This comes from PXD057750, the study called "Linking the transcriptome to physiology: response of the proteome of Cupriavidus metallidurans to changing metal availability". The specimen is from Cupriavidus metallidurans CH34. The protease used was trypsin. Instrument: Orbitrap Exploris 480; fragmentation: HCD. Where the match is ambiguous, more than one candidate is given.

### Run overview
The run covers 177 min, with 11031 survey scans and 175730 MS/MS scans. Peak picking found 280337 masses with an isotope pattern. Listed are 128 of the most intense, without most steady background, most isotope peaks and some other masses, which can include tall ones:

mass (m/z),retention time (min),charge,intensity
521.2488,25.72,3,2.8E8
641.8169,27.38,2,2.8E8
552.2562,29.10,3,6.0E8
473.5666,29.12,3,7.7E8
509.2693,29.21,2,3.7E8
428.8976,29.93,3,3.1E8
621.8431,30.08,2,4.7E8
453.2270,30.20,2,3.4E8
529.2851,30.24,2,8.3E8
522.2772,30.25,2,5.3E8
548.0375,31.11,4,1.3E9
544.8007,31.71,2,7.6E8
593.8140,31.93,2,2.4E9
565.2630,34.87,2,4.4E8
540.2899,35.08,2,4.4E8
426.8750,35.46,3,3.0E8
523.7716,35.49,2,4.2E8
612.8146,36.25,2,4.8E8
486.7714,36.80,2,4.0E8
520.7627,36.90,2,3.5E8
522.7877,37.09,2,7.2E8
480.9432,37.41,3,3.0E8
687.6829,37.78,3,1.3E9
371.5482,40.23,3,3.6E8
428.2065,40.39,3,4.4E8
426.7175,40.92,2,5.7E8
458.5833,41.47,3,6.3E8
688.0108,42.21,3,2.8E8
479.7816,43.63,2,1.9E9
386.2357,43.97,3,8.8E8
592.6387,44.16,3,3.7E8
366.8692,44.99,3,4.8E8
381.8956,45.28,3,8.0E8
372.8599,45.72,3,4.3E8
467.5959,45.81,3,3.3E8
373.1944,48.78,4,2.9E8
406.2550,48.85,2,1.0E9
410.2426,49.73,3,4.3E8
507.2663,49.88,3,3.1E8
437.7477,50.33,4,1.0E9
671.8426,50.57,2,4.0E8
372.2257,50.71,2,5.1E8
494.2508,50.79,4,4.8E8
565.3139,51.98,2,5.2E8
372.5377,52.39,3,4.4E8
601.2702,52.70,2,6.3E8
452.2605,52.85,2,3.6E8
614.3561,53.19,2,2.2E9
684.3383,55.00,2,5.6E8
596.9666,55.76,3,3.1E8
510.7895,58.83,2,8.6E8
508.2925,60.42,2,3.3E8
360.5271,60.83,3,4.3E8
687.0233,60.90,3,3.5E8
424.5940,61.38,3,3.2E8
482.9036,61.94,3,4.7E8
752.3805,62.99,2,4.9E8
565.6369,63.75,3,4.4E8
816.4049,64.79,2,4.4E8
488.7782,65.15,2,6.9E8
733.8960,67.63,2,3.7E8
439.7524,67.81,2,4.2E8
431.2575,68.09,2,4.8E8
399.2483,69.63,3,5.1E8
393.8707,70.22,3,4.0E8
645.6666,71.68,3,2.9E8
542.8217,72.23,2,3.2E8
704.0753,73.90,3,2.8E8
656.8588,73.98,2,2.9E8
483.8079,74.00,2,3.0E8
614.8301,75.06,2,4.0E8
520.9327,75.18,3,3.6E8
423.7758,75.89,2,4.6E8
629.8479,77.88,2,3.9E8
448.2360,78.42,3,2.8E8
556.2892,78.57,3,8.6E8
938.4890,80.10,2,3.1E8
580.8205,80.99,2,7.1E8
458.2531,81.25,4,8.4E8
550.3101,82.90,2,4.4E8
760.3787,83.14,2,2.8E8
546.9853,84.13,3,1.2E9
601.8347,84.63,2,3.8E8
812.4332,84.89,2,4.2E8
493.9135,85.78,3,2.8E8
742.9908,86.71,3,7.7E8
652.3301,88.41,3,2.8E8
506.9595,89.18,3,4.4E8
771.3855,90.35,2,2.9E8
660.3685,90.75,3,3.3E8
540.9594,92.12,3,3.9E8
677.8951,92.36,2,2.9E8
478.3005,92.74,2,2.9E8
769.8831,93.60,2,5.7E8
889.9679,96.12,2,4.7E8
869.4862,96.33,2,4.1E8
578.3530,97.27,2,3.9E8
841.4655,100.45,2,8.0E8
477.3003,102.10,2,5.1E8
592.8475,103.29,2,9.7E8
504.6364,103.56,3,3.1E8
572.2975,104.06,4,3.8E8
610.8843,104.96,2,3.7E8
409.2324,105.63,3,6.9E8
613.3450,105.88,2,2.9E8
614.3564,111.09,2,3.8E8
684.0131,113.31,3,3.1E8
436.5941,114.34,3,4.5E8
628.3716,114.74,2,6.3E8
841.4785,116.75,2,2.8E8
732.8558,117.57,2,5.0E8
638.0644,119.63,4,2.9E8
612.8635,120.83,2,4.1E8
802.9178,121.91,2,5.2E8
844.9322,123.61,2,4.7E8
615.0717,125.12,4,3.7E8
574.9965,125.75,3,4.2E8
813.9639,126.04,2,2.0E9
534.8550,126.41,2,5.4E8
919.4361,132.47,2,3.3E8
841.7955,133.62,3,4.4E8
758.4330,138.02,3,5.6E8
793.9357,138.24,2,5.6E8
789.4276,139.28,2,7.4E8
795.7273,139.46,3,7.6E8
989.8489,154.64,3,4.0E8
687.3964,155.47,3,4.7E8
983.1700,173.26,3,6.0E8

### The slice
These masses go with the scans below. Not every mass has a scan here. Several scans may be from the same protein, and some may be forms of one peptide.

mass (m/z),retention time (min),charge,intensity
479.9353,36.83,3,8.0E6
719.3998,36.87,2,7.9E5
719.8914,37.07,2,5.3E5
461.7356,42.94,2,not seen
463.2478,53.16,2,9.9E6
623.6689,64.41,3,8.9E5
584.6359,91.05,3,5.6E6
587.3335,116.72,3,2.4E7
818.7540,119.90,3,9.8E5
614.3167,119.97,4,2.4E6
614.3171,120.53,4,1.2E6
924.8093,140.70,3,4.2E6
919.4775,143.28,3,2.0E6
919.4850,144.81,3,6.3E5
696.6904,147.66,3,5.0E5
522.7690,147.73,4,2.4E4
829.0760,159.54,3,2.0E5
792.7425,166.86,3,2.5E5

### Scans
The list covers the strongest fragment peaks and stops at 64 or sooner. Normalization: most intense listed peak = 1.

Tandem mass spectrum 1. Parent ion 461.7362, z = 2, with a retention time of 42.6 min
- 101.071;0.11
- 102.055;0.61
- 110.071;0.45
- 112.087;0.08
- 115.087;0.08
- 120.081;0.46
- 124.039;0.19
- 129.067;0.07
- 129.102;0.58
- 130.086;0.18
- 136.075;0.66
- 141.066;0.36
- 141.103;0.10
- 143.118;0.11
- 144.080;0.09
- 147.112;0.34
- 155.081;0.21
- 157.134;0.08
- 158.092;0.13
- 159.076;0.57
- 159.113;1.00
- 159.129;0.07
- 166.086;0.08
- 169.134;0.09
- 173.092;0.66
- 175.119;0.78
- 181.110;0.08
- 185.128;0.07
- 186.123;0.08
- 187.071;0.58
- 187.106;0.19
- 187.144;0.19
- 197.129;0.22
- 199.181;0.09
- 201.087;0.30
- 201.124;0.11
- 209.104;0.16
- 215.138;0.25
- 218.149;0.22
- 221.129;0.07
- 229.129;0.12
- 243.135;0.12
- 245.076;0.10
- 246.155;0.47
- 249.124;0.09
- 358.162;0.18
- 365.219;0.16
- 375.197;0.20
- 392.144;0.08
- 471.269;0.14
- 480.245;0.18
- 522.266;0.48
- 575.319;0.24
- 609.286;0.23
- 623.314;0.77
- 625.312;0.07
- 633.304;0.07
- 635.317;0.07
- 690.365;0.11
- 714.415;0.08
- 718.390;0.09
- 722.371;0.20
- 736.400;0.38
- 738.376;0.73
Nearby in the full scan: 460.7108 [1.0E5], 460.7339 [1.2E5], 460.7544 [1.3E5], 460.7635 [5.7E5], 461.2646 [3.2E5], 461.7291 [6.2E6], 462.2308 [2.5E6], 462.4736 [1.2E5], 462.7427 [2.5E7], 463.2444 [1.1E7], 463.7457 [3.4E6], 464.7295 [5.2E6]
Best hit: GELTFEAR (prob. 99%)
Marked peaks:
102.055  immonium E
112.087  immonium R-NH3
120.081  immonium F
158.092  y1-NH3
159.076  a2
175.119  y1
187.071  b2
229.129  y2-NH3
246.155  y2
375.197  y3
522.266  y4
623.314  y5
718.390  y6-H2O
736.400  y6
Probable co-eluting peptide: AEIEDFAK (2+), giving y1 147.112, b2 201.087, y2 218.149, y3 365.219, y4 480.245, y5 609.286, y6 722.371

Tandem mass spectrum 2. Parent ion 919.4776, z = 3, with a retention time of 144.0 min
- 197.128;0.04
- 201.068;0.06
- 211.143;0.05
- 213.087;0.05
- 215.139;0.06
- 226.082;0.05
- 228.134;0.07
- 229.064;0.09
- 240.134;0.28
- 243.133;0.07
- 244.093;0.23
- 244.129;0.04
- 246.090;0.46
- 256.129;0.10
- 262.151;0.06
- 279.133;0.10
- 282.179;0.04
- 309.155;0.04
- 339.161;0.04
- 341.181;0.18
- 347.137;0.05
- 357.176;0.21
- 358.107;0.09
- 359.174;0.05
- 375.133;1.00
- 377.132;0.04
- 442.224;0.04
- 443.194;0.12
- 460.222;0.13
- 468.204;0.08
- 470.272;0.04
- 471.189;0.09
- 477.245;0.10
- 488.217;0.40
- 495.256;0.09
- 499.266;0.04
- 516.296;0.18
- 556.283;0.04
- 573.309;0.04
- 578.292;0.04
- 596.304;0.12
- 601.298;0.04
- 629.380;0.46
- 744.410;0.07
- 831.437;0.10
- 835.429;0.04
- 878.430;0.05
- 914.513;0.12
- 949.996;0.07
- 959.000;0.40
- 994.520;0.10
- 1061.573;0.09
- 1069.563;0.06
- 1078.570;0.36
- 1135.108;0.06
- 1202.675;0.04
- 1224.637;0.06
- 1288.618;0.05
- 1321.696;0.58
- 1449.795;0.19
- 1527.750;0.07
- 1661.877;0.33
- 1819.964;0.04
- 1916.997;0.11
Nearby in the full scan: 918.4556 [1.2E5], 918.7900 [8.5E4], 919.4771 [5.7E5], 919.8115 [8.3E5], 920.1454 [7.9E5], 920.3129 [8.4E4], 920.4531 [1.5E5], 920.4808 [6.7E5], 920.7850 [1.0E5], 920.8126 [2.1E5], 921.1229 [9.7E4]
Best hit: MNEIIPAAPGTPDKPYFGIDIPLMR (prob. 99%)
Marked peaks:
211.143  int IP
213.087  int PD
215.139  int EI-CO
226.082  int NE-H2O
229.064  b2-NH3
240.134  int PAA
243.133  int EI
244.093  int NE
244.129  int DK
246.090  b2
256.129  int PGT
282.179  int IPA
341.181  int PDK
347.137  a3
357.176  int NEI
358.107  b3-NH3
375.133  b3
460.222  a4
471.189  b4-NH3
488.217  b4
495.256  int PAAPGT
499.266  y4-NH3
516.296  y4
573.309  a5
596.304  int PGTPDK
601.298  b5
629.380  y5
744.410  y6
831.437  y14++
914.513  y8
949.996  y17-H2O++
959.000  y17++
1061.573  y9
1069.563  y20-H2O++
1078.570  y20++
1135.108  y21++
1224.637  y10
1321.696  y11
1449.795  y12
1661.877  y14
1819.964  y16
1916.997  y17

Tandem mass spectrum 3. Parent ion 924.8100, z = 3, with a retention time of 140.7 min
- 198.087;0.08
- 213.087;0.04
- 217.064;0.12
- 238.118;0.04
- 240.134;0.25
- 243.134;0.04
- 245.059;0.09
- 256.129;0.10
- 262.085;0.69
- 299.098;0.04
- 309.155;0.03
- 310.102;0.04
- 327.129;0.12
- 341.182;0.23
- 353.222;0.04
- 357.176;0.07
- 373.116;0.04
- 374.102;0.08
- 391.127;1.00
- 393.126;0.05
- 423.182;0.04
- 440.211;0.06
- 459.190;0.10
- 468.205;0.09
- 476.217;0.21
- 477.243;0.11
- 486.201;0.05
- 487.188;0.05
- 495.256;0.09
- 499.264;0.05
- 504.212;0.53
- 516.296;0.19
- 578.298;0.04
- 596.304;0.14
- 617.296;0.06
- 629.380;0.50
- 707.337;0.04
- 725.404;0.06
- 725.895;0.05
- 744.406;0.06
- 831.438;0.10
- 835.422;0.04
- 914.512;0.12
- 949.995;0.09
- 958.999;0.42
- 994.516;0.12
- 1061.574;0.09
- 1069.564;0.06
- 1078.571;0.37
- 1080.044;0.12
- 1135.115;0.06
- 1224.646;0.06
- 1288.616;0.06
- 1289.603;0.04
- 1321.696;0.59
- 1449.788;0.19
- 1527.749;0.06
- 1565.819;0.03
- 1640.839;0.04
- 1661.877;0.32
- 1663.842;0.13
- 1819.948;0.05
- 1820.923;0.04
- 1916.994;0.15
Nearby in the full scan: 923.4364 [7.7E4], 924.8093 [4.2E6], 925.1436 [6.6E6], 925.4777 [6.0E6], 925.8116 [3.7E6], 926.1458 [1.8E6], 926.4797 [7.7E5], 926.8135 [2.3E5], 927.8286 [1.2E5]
Relative to scan 2, this peptide measures about 16.00 Da heavier. Shared peaks include that scan's y12, y14, y14++, y16, y17, y17++, y20++ and y21++. Shifted by that mass: that scan's b2 to 262.085, b3 to 391.127, b4 to 504.212, b5 to 617.296.
Best hit: M(ox)NEIIPAAPGTPDKPYFGIDIPLMR (prob. 99%)
Marked peaks:
198.087  b2-CH4SO
213.087  int PD
238.118  int PGT-H2O
240.134  int PAA
243.134  int EI
245.059  b2-NH3
256.129  int PGT
262.085  b2
327.129  b3-CH4SO
341.182  int PDK
357.176  int NEI
373.116  b3-H2O
374.102  b3-NH3
391.127  b3
440.211  b4-CH4SO
476.217  a4
486.201  b4-H2O
487.188  b4-NH3
495.256  int PAAPGT
499.264  y4-NH3
504.212  b4
516.296  y4
578.298  int PYFGI
596.304  int PGTPDK
617.296  b5
629.380  y5
725.404  y12++
744.406  y6
831.438  y14++
914.512  y8
949.995  y17-H2O++
958.999  y17++
994.516  y18++
1061.574  y9
1069.564  y20-H2O++
1078.571  y20++
1135.115  y21++
1224.646  y10
1321.696  y11
1449.788  y12
1661.877  y14
1819.948  y16
1916.994  y17

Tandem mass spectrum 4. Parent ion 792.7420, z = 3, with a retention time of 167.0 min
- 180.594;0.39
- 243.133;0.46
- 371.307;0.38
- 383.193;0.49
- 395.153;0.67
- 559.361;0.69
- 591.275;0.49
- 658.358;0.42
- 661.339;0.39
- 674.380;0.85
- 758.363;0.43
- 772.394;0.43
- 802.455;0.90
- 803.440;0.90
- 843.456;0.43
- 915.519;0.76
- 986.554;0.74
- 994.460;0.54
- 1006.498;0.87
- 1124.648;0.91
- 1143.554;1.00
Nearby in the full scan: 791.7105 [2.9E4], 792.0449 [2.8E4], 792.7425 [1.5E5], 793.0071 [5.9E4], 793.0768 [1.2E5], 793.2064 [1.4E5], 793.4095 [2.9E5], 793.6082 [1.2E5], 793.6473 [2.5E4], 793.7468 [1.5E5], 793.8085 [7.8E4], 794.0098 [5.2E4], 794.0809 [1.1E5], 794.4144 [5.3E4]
Best hit: EPADITVFDMTGLALQDLTVAR (prob. 60%)
Marked peaks:
395.153  b4-H2O
559.361  y5
674.380  y6
802.455  y7
915.519  y8
986.554  y9

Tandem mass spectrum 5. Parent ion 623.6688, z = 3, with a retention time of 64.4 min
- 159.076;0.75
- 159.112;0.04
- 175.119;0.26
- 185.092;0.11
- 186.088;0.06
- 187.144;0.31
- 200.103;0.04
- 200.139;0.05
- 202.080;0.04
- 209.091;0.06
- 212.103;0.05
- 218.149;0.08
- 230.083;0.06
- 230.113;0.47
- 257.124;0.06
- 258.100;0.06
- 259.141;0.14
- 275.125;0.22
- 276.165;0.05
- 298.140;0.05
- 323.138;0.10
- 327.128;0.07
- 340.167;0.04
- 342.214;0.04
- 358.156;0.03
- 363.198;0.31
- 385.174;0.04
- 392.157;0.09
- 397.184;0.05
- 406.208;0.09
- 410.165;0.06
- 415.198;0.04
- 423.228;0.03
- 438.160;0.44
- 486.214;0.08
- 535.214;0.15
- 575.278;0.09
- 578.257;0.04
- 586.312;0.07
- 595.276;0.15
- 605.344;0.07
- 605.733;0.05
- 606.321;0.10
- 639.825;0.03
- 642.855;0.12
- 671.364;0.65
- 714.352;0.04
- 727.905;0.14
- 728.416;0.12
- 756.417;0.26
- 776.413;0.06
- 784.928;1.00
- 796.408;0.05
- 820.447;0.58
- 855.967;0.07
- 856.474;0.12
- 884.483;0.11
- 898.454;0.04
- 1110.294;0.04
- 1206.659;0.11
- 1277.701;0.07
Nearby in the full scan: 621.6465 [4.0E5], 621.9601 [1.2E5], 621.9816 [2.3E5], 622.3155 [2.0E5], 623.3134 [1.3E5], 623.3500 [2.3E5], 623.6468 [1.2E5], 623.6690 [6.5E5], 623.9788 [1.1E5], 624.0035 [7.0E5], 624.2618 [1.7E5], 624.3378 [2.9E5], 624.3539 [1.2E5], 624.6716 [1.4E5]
Best hit: TGAAGGIGLQQLARPDSTR (prob. 99%)
Marked peaks:
159.076  b2
175.119  y1
186.088  int AGG
200.103  int GAA
212.103  b3-H2O
230.113  b3
257.124  int QQ
259.141  y2-NH3
276.165  y2
363.198  y3
397.184  b6-H2O
415.198  b6
575.278  y5
586.312  y10++
642.855  y11++
671.364  y12++
714.352  y6-NH3
727.905  y13++
756.417  y14++
776.413  y15-NH3++
784.928  y15++
820.447  y16++
855.967  y17++
856.474  y17++ 13C
884.483  y18++
1277.701  b14-NH3

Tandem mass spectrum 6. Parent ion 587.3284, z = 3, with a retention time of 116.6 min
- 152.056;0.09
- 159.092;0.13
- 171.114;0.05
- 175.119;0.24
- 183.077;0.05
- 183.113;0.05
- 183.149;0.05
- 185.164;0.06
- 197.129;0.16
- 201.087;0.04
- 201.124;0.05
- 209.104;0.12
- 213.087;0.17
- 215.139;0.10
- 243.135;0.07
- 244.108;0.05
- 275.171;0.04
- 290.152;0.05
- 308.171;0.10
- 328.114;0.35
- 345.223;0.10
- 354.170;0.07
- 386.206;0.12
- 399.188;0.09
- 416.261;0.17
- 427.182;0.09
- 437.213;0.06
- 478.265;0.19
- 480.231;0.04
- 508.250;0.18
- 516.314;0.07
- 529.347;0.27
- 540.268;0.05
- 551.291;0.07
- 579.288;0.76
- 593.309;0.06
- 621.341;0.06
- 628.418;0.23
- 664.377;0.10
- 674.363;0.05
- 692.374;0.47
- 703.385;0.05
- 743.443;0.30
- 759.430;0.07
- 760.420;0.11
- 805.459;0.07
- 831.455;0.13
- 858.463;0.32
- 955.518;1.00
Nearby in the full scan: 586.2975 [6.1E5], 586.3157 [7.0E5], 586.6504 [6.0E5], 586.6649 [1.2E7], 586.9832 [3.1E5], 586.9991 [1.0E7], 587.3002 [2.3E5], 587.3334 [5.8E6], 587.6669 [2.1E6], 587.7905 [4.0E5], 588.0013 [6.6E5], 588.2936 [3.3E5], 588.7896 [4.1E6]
Best hit: HAVEAALLPDDVLAAVR (prob. 99%)
Marked peaks:
171.114  int AV
175.119  y1
183.077  int EA-H2O
201.087  int EA
209.104  b2
213.087  int PD
290.152  b6++
308.171  b3
328.114  int PDD
345.223  y3
416.261  y4
427.182  int PDDV
437.213  b4
478.265  y9++
508.250  b5
529.347  y5
540.268  int PDDVL
551.291  a6
579.288  b6
628.418  y6
664.377  a7
674.363  b7-H2O
692.374  b7
743.443  y7
805.459  b8
858.463  y8
955.518  y9

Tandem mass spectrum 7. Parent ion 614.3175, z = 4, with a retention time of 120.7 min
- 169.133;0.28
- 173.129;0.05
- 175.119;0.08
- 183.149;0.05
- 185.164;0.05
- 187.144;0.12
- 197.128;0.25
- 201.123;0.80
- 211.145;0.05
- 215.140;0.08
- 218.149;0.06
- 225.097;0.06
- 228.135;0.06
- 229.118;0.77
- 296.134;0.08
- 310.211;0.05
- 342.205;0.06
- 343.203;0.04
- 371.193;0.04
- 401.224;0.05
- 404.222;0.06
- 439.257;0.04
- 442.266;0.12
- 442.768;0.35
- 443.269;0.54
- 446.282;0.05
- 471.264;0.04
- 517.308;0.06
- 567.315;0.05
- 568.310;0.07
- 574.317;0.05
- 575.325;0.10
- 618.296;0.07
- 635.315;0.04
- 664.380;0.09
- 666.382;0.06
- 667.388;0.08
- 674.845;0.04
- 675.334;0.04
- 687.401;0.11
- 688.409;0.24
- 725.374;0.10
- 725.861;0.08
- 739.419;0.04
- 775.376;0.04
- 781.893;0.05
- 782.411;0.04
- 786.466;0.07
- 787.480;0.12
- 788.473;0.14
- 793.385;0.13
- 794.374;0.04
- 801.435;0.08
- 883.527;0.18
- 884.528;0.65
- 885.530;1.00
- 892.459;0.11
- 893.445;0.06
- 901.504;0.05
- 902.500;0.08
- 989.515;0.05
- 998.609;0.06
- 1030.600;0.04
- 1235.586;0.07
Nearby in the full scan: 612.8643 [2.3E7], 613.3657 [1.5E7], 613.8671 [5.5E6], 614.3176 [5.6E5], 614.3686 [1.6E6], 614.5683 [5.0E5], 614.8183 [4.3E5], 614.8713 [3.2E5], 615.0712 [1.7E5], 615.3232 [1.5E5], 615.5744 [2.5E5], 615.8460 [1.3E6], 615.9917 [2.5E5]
Best hit: SHAPLETGVITIDMSTHFLSAAR (prob. 99%)
Marked peaks:
175.119  y1
225.097  b2
296.134  b3
401.224  y7++
404.222  y4
517.308  y5
618.296  y11++
635.315  b6
664.380  y6
674.845  y12++
725.374  y13++
775.376  b8-H2O
781.893  y14++
793.385  b8
801.435  y7
892.459  b9
902.500  y8
989.515  y9
1235.586  y11
Probable co-eluting peptide: DLLPVLEQVAK (2+), giving y2 218.149, b2 229.118, b3 342.205, b4 439.257, y5 574.317, y6 687.401, y8 883.527

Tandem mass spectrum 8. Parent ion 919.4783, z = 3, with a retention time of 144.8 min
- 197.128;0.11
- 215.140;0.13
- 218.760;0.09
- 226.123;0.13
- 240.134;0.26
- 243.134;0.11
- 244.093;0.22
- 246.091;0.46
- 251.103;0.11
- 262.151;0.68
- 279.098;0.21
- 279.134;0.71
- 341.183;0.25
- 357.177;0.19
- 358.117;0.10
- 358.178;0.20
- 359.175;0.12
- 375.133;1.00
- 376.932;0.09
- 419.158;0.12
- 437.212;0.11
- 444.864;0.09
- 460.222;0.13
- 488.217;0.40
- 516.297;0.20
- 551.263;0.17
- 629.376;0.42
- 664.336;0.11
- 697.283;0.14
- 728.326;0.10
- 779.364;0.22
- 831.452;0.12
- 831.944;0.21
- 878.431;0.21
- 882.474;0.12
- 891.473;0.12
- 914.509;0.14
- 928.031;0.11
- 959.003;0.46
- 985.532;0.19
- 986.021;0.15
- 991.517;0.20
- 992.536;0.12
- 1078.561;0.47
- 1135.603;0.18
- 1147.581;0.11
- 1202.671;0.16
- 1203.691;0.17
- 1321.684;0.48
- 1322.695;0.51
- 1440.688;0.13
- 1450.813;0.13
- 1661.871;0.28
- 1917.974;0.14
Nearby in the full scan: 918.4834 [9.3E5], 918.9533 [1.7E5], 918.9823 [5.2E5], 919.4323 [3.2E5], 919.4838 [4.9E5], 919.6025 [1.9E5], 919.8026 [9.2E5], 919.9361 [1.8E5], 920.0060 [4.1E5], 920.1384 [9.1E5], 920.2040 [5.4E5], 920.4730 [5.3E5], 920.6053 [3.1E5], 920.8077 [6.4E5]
Same precursor as scan 2. Recurring here: scan 2's y4, y5, y8, y11, y14, y14++, y17++ and y20++.
Best hit: MNEIIPAAPGTPDKPYFGIDIPLMR (prob. 90%)
Marked peaks:
240.134  int PAA
246.091  b2
341.183  int PDK
357.177  int NEI
375.133  b3
460.222  a4
488.217  b4
516.297  y4
629.376  y5
831.452  y14++
914.509  y8
959.003  y17++
986.021  y18-NH3++
1078.561  y20++
1321.684  y11
1322.695  y11 13C
1661.871  y14

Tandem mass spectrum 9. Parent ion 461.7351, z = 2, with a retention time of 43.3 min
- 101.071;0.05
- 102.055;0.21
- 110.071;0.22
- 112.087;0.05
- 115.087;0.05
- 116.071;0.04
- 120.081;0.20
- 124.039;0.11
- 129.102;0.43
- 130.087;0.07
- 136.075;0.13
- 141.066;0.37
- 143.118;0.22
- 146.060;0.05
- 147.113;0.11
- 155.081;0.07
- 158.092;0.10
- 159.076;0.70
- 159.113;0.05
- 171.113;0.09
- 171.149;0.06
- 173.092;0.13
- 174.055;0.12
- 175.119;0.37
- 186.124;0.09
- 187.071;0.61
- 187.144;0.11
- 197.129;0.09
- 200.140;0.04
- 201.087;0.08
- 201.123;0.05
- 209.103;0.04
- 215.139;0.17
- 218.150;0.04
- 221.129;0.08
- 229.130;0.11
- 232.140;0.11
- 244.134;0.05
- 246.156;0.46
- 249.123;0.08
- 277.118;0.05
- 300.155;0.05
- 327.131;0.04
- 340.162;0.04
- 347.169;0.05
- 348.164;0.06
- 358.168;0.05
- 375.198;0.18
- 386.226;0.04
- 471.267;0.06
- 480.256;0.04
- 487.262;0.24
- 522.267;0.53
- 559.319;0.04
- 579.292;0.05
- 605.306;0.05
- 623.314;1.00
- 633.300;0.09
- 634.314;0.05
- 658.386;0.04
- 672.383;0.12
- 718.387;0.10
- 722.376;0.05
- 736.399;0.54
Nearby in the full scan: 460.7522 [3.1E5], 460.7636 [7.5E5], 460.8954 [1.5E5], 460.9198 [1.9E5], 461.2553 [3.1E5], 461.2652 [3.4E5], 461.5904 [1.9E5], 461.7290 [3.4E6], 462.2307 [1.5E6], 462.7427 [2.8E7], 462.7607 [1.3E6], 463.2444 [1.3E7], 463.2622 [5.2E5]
The same precursor as scan 1. The peaks in common include scan 1's b2, y1, y2, y3, y4, y5 and y6.
Best hit: GELTFEAR (prob. 99%)
Marked peaks:
102.055  immonium E
112.087  immonium R-NH3
120.081  immonium F
158.092  y1-NH3
159.076  a2
173.092  int EA-CO
175.119  y1
187.071  b2
187.144  int LT-CO
197.129  int LT-H2O
201.087  int EA
215.139  int LT
221.129  int TF-CO
229.130  y2-NH3
246.156  y2
249.123  int TF
277.118  int FE
300.155  b3
358.168  y3-NH3
375.198  y3
522.267  y4
605.306  y5-H2O
623.314  y5
718.387  y6-H2O
736.399  y6

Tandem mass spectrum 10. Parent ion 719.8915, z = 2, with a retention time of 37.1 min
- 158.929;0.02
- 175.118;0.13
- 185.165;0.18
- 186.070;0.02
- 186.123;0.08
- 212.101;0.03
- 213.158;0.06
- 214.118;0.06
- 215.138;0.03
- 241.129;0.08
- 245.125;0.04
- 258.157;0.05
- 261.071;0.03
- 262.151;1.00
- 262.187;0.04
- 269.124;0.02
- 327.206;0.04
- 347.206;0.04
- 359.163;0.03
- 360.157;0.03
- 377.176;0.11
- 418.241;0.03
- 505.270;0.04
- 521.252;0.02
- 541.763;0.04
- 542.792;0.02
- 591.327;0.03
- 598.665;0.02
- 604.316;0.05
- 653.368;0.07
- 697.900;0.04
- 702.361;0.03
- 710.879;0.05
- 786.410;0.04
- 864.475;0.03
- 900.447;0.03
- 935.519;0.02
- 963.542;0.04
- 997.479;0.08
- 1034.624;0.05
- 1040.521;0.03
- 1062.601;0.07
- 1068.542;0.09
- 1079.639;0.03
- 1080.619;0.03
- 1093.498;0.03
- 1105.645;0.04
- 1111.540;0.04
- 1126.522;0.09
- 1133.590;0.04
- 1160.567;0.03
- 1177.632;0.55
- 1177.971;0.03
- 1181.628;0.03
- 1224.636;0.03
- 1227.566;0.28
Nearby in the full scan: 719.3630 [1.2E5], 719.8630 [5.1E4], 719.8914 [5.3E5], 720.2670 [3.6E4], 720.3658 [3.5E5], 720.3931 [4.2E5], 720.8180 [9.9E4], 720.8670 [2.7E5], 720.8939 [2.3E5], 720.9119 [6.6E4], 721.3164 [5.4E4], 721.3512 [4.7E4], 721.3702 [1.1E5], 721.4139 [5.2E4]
Best hit: TRLPANPNVVN(deam)SR (prob. 99%)
Marked peaks:
175.118  y1
186.123  int NV-CO
212.101  int NP
214.118  int NV
241.129  b2-NH3
245.125  y2-NH3
258.157  b2
262.151  y2
359.163  y3-H2O
360.157  y3-NH3
377.176  y3
591.327  y11++
653.368  b6
710.879  parent-H2O++
786.410  y7
864.475  b8
900.447  y8
963.542  b9
1062.601  b10
1068.542  y10
1177.632  b11
1181.628  y11

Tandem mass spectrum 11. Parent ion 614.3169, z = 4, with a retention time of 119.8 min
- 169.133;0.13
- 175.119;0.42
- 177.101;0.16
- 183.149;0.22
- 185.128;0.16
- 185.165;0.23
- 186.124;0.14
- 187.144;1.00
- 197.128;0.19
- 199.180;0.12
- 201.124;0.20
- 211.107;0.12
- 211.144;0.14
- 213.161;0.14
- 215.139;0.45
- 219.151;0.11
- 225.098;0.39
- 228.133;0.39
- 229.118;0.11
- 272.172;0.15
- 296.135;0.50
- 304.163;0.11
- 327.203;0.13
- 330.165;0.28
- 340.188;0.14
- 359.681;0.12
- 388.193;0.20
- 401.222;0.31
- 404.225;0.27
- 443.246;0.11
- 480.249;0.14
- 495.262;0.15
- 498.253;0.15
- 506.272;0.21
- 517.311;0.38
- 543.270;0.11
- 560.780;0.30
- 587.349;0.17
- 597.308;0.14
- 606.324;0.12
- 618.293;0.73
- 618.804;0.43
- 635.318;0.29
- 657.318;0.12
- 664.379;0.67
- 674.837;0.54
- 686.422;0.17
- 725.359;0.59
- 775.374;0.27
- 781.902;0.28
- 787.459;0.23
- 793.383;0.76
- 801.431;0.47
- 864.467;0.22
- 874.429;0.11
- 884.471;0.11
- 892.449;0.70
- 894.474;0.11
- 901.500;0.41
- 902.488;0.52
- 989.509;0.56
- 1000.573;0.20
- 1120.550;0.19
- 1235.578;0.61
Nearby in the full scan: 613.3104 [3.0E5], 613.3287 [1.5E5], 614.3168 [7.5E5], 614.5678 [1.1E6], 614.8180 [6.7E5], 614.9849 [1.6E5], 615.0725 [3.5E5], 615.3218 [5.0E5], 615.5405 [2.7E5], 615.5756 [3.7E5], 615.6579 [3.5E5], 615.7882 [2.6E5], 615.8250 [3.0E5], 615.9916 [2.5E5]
Same precursor as scan 7. Shared peaks include scan 7's y7++, y8, y9, y11, y11++, y12++, y13++ and y14++.
Best hit: SHAPLETGVITIDMSTHFLSAAR (prob. 99%)
Marked peaks:
175.119  y1
183.149  int PL-CO
185.165  int VI-CO
187.144  int IT-CO
197.128  int IT-H2O
201.124  int LS
211.144  int PL
213.161  int VI
215.139  int IT
225.098  b2
229.118  int ID
296.135  b3
330.165  int TID
340.188  int PLE
359.681  b7-H2O++
388.193  b8-H2O++
401.222  y7++
404.225  y4
443.246  int ITID
495.262  y9++
498.253  int PLETG
506.272  b5
517.311  y5
560.780  y10++
618.293  y11++
635.318  b6
664.379  y6
674.837  y12++
725.359  y13++
775.374  b8-H2O
781.902  y14++
793.383  b8
801.431  y7
874.429  b9-H2O
884.471  y8-H2O
892.449  b9
902.488  y8
989.509  y9
1120.550  y10
1235.578  y11

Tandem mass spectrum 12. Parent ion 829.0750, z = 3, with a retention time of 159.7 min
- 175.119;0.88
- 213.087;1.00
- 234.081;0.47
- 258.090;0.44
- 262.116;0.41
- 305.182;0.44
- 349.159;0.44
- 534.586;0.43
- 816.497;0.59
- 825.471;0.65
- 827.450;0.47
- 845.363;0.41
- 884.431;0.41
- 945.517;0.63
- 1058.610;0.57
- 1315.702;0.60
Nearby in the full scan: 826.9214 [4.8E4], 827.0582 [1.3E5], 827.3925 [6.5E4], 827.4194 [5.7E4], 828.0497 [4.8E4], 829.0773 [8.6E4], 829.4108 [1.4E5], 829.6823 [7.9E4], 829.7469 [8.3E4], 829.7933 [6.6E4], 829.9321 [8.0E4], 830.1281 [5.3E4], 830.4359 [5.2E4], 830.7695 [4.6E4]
Best hit: IGEC(cam)QWAPDLPC(cam)IEIGDLLTGK (prob. 90%)
Marked peaks:
305.182  y3
816.497  y8
845.363  b7
945.517  y9
1058.610  y10
1315.702  y12

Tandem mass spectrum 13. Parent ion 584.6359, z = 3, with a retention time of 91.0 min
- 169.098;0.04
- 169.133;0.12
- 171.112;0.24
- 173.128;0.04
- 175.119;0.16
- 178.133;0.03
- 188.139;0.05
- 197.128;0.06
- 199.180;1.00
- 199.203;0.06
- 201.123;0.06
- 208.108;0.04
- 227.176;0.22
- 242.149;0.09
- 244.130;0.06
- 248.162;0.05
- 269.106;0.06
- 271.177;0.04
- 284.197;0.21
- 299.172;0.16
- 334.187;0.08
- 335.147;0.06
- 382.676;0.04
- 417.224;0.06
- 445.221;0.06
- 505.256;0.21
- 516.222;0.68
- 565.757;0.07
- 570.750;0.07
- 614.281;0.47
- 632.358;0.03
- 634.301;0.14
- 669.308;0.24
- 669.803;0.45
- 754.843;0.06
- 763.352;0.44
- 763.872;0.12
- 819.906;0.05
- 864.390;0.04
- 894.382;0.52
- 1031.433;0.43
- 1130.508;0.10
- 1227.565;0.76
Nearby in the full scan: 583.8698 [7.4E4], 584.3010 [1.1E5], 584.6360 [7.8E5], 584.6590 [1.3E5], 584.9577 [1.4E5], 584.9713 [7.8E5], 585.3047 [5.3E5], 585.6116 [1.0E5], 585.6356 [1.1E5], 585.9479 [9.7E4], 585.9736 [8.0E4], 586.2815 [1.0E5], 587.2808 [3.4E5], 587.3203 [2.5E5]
Best hit: LLGLQPVHMEEGLC(cam)R (prob. 99%)
Marked peaks:
169.133  int PV-CO
171.112  int LG
175.119  y1
197.128  int PV
199.180  a2
227.176  b2
242.149  int LQ
269.106  int HM
284.197  b3
299.172  int GLQ
334.187  int PVH
335.147  y2
505.256  y4
516.222  y8++
565.757  y9++
614.281  y10++
634.301  y5
669.308  y11-H2O++
669.803  y11-NH3++
754.843  y13-NH3++
763.352  y6
819.906  y14++
894.382  y7
1031.433  y8
1130.508  y9
1227.565  y10

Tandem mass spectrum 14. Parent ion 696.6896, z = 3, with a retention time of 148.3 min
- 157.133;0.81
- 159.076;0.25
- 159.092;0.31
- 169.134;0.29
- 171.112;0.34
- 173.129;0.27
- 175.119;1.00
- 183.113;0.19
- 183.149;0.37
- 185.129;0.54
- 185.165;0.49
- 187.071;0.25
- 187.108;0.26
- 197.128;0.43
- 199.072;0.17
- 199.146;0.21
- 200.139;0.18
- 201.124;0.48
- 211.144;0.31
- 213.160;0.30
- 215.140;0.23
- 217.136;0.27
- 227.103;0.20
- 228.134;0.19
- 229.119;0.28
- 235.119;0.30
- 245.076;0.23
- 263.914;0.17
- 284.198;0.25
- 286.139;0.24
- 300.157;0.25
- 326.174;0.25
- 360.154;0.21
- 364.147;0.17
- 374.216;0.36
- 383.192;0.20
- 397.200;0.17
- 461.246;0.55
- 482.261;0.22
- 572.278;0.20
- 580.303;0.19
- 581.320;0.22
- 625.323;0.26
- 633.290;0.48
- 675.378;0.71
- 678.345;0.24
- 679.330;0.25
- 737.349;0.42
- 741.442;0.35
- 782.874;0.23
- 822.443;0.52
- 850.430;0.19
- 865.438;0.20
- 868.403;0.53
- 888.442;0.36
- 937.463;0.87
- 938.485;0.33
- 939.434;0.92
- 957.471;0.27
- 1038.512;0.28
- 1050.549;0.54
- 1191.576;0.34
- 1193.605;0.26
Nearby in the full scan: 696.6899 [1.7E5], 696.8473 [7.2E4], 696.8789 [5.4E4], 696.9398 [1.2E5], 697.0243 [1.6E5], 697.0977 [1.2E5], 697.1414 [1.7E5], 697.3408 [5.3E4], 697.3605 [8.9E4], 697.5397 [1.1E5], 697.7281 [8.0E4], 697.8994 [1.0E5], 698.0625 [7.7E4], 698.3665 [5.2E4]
Best hit: GDVHGGTLMAVLDFTLSGAAR (prob. 99%)
Marked peaks:
175.119  y1
284.198  int AVL
364.147  int DFT
374.216  y4
461.246  y5
675.378  y7
737.349  b8
822.443  y8
868.403  b9
937.463  y9
939.434  b10
957.471  b20++
1038.512  b11
1050.549  y10

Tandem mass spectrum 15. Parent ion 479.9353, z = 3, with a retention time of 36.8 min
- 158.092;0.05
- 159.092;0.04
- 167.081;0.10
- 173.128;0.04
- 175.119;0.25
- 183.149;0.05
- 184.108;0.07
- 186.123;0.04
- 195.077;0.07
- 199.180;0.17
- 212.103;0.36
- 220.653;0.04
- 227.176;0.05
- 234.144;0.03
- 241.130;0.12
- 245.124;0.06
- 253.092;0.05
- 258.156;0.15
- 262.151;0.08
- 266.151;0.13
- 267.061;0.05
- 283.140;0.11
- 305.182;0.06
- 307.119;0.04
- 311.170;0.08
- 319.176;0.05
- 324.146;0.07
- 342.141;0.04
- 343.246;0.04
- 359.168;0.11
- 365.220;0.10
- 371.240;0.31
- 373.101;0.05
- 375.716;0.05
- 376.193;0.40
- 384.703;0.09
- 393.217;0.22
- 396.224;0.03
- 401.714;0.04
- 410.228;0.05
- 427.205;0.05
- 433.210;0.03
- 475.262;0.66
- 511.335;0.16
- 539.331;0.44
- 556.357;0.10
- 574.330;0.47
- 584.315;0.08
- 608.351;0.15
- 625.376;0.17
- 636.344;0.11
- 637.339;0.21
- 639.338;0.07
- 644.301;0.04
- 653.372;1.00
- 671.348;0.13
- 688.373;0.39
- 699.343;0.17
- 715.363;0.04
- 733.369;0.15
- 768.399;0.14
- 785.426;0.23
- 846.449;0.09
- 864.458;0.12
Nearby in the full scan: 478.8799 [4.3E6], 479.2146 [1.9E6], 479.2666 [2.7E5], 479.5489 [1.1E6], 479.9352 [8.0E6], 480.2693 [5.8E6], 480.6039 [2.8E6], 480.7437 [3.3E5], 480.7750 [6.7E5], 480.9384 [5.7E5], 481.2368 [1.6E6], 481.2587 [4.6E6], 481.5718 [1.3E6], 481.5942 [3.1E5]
Relative to scan 10, the neutral mass is about 0.98 Da lighter. Shared peaks include that scan's b2, b6, y1 and y2. Shifted by that mass: that scan's y3 to 376.193, y7 to 785.426.
Best hit: TRLPANPNVVNSR (prob. 99%)
Marked peaks:
158.092  y1-NH3
175.119  y1
184.108  int NP-CO
186.123  b3++
212.103  int NP
241.130  b2-NH3
245.124  y2-NH3
258.156  b2
262.151  y2
283.140  int PAN
311.170  int PNV
343.246  a3
359.168  y3-NH3
371.240  b3
375.716  b7++
376.193  y3
384.703  y7-NH3++
393.217  y7++
396.224  int LPAN
475.262  y4
511.335  a5
539.331  b5
574.330  y5
625.376  a6
636.344  b6-NH3
653.372  b6
671.348  y6-NH3
688.373  y6
768.399  y7-NH3
785.426  y7
846.449  b8-H2O

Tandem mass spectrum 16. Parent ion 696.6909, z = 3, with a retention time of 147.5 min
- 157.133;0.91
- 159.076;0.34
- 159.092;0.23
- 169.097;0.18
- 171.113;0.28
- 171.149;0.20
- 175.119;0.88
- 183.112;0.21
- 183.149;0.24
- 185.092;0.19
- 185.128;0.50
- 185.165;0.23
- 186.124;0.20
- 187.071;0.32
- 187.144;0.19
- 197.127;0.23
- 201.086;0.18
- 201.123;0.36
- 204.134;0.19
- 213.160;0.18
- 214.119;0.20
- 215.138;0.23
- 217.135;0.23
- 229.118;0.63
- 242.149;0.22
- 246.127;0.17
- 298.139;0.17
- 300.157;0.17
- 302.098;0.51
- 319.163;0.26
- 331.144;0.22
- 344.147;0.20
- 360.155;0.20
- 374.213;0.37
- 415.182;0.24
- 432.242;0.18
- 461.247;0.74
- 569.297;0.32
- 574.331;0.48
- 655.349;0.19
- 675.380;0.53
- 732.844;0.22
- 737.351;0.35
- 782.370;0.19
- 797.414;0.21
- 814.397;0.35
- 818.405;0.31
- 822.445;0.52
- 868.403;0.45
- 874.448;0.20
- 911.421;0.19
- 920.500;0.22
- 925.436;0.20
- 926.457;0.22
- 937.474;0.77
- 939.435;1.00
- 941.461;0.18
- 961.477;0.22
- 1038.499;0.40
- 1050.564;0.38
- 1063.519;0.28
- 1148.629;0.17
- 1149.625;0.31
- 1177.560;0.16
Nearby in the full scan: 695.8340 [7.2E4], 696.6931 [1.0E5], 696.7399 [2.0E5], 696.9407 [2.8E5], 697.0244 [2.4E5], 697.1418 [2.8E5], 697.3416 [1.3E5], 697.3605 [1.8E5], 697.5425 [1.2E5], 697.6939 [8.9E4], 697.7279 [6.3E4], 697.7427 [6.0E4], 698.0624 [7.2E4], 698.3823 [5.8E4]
The same precursor as scan 14. The peaks in common include that scan's b11, y1, y4, y5, y7, y8, y9 and y10.
Best hit: GDVHGGTLMAVLDFTLSGAAR (prob. 99%)
Marked peaks:
175.119  y1
374.213  y4
461.247  y5
574.331  y6
675.380  y7
737.351  b8
822.445  y8
868.403  b9
937.474  y9
939.435  b10
1038.499  b11
1050.564  y10
1149.625  y11
Probable co-eluting peptide: ALDEKGEAFELDADDLLAVC(cam)IQHEIDHLDGK (5+), giving b2 185.128, y2 204.134, b3 300.157, y3 319.163, y4 432.242, y7 797.414, b8 814.397, y8 926.457, y9 1063.519

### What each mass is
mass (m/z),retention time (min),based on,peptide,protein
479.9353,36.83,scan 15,TRLPANPNVVNSR,Thioesterase domain-containing protein (Q1LS23)
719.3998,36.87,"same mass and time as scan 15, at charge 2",TRLPANPNVVNSR,Thioesterase domain-containing protein (Q1LS23)
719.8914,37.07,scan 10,TRLPANPNVVN(deam)SR,Thioesterase domain-containing protein (Q1LS23)
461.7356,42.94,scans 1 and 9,GELTFEAR,Thioesterase domain-containing protein (Q1LS23)
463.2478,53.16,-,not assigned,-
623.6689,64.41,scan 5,TGAAGGIGLQQLARPDSTR,Ornithine cyclodeaminase (Q1LDU0)
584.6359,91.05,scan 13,LLGLQPVHMEEGLC(cam)R,Thioesterase domain-containing protein (Q1LS23)
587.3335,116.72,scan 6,HAVEAALLPDDVLAAVR,Ornithine cyclodeaminase (Q1LDU0)
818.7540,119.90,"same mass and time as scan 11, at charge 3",SHAPLETGVITIDMSTHFLSAAR,Thioesterase domain-containing protein (Q1LS23)
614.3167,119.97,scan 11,SHAPLETGVITIDMSTHFLSAAR,Thioesterase domain-containing protein (Q1LS23)
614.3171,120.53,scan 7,SHAPLETGVITIDMSTHFLSAAR,Thioesterase domain-containing protein (Q1LS23)
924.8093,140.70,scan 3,M(ox)NEIIPAAPGTPDKPYFGIDIPLMR,Thioesterase domain-containing protein (Q1LS23)
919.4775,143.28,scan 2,MNEIIPAAPGTPDKPYFGIDIPLMR,Thioesterase domain-containing protein (Q1LS23)
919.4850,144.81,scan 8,MNEIIPAAPGTPDKPYFGIDIPLMR,Thioesterase domain-containing protein (Q1LS23)
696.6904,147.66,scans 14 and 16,GDVHGGTLMAVLDFTLSGAAR,Thioesterase domain-containing protein (Q1LS23)
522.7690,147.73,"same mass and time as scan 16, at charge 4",GDVHGGTLMAVLDFTLSGAAR,Thioesterase domain-containing protein (Q1LS23)
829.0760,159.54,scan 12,IGEC(cam)QWAPDLPC(cam)IEIGDLLTGK,Ornithine cyclodeaminase (Q1LDU0)
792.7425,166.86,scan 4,EPADITVFDMTGLALQDLTVAR (uncertain),"Ornithine cyclodeaminase (Q1LDU0), if the peptide is right"

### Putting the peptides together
- Scans 1, 2, 3, 7, 8, 9, 10, 11, 13, 14, 15 and 16: 6 peptides of Thioesterase domain-containing protein (Rmet_0167, Q1LS23). These scans cover residues 1-105 of its 144 residues.
- Scans 5, 6 and 12: 3 peptides of Ornithine cyclodeaminase (Rmet_4824, Q1LDU0). These scans cover residues 16-32, 119-137 and 259-280 of its 326 residues. Scan 4 may belong here too.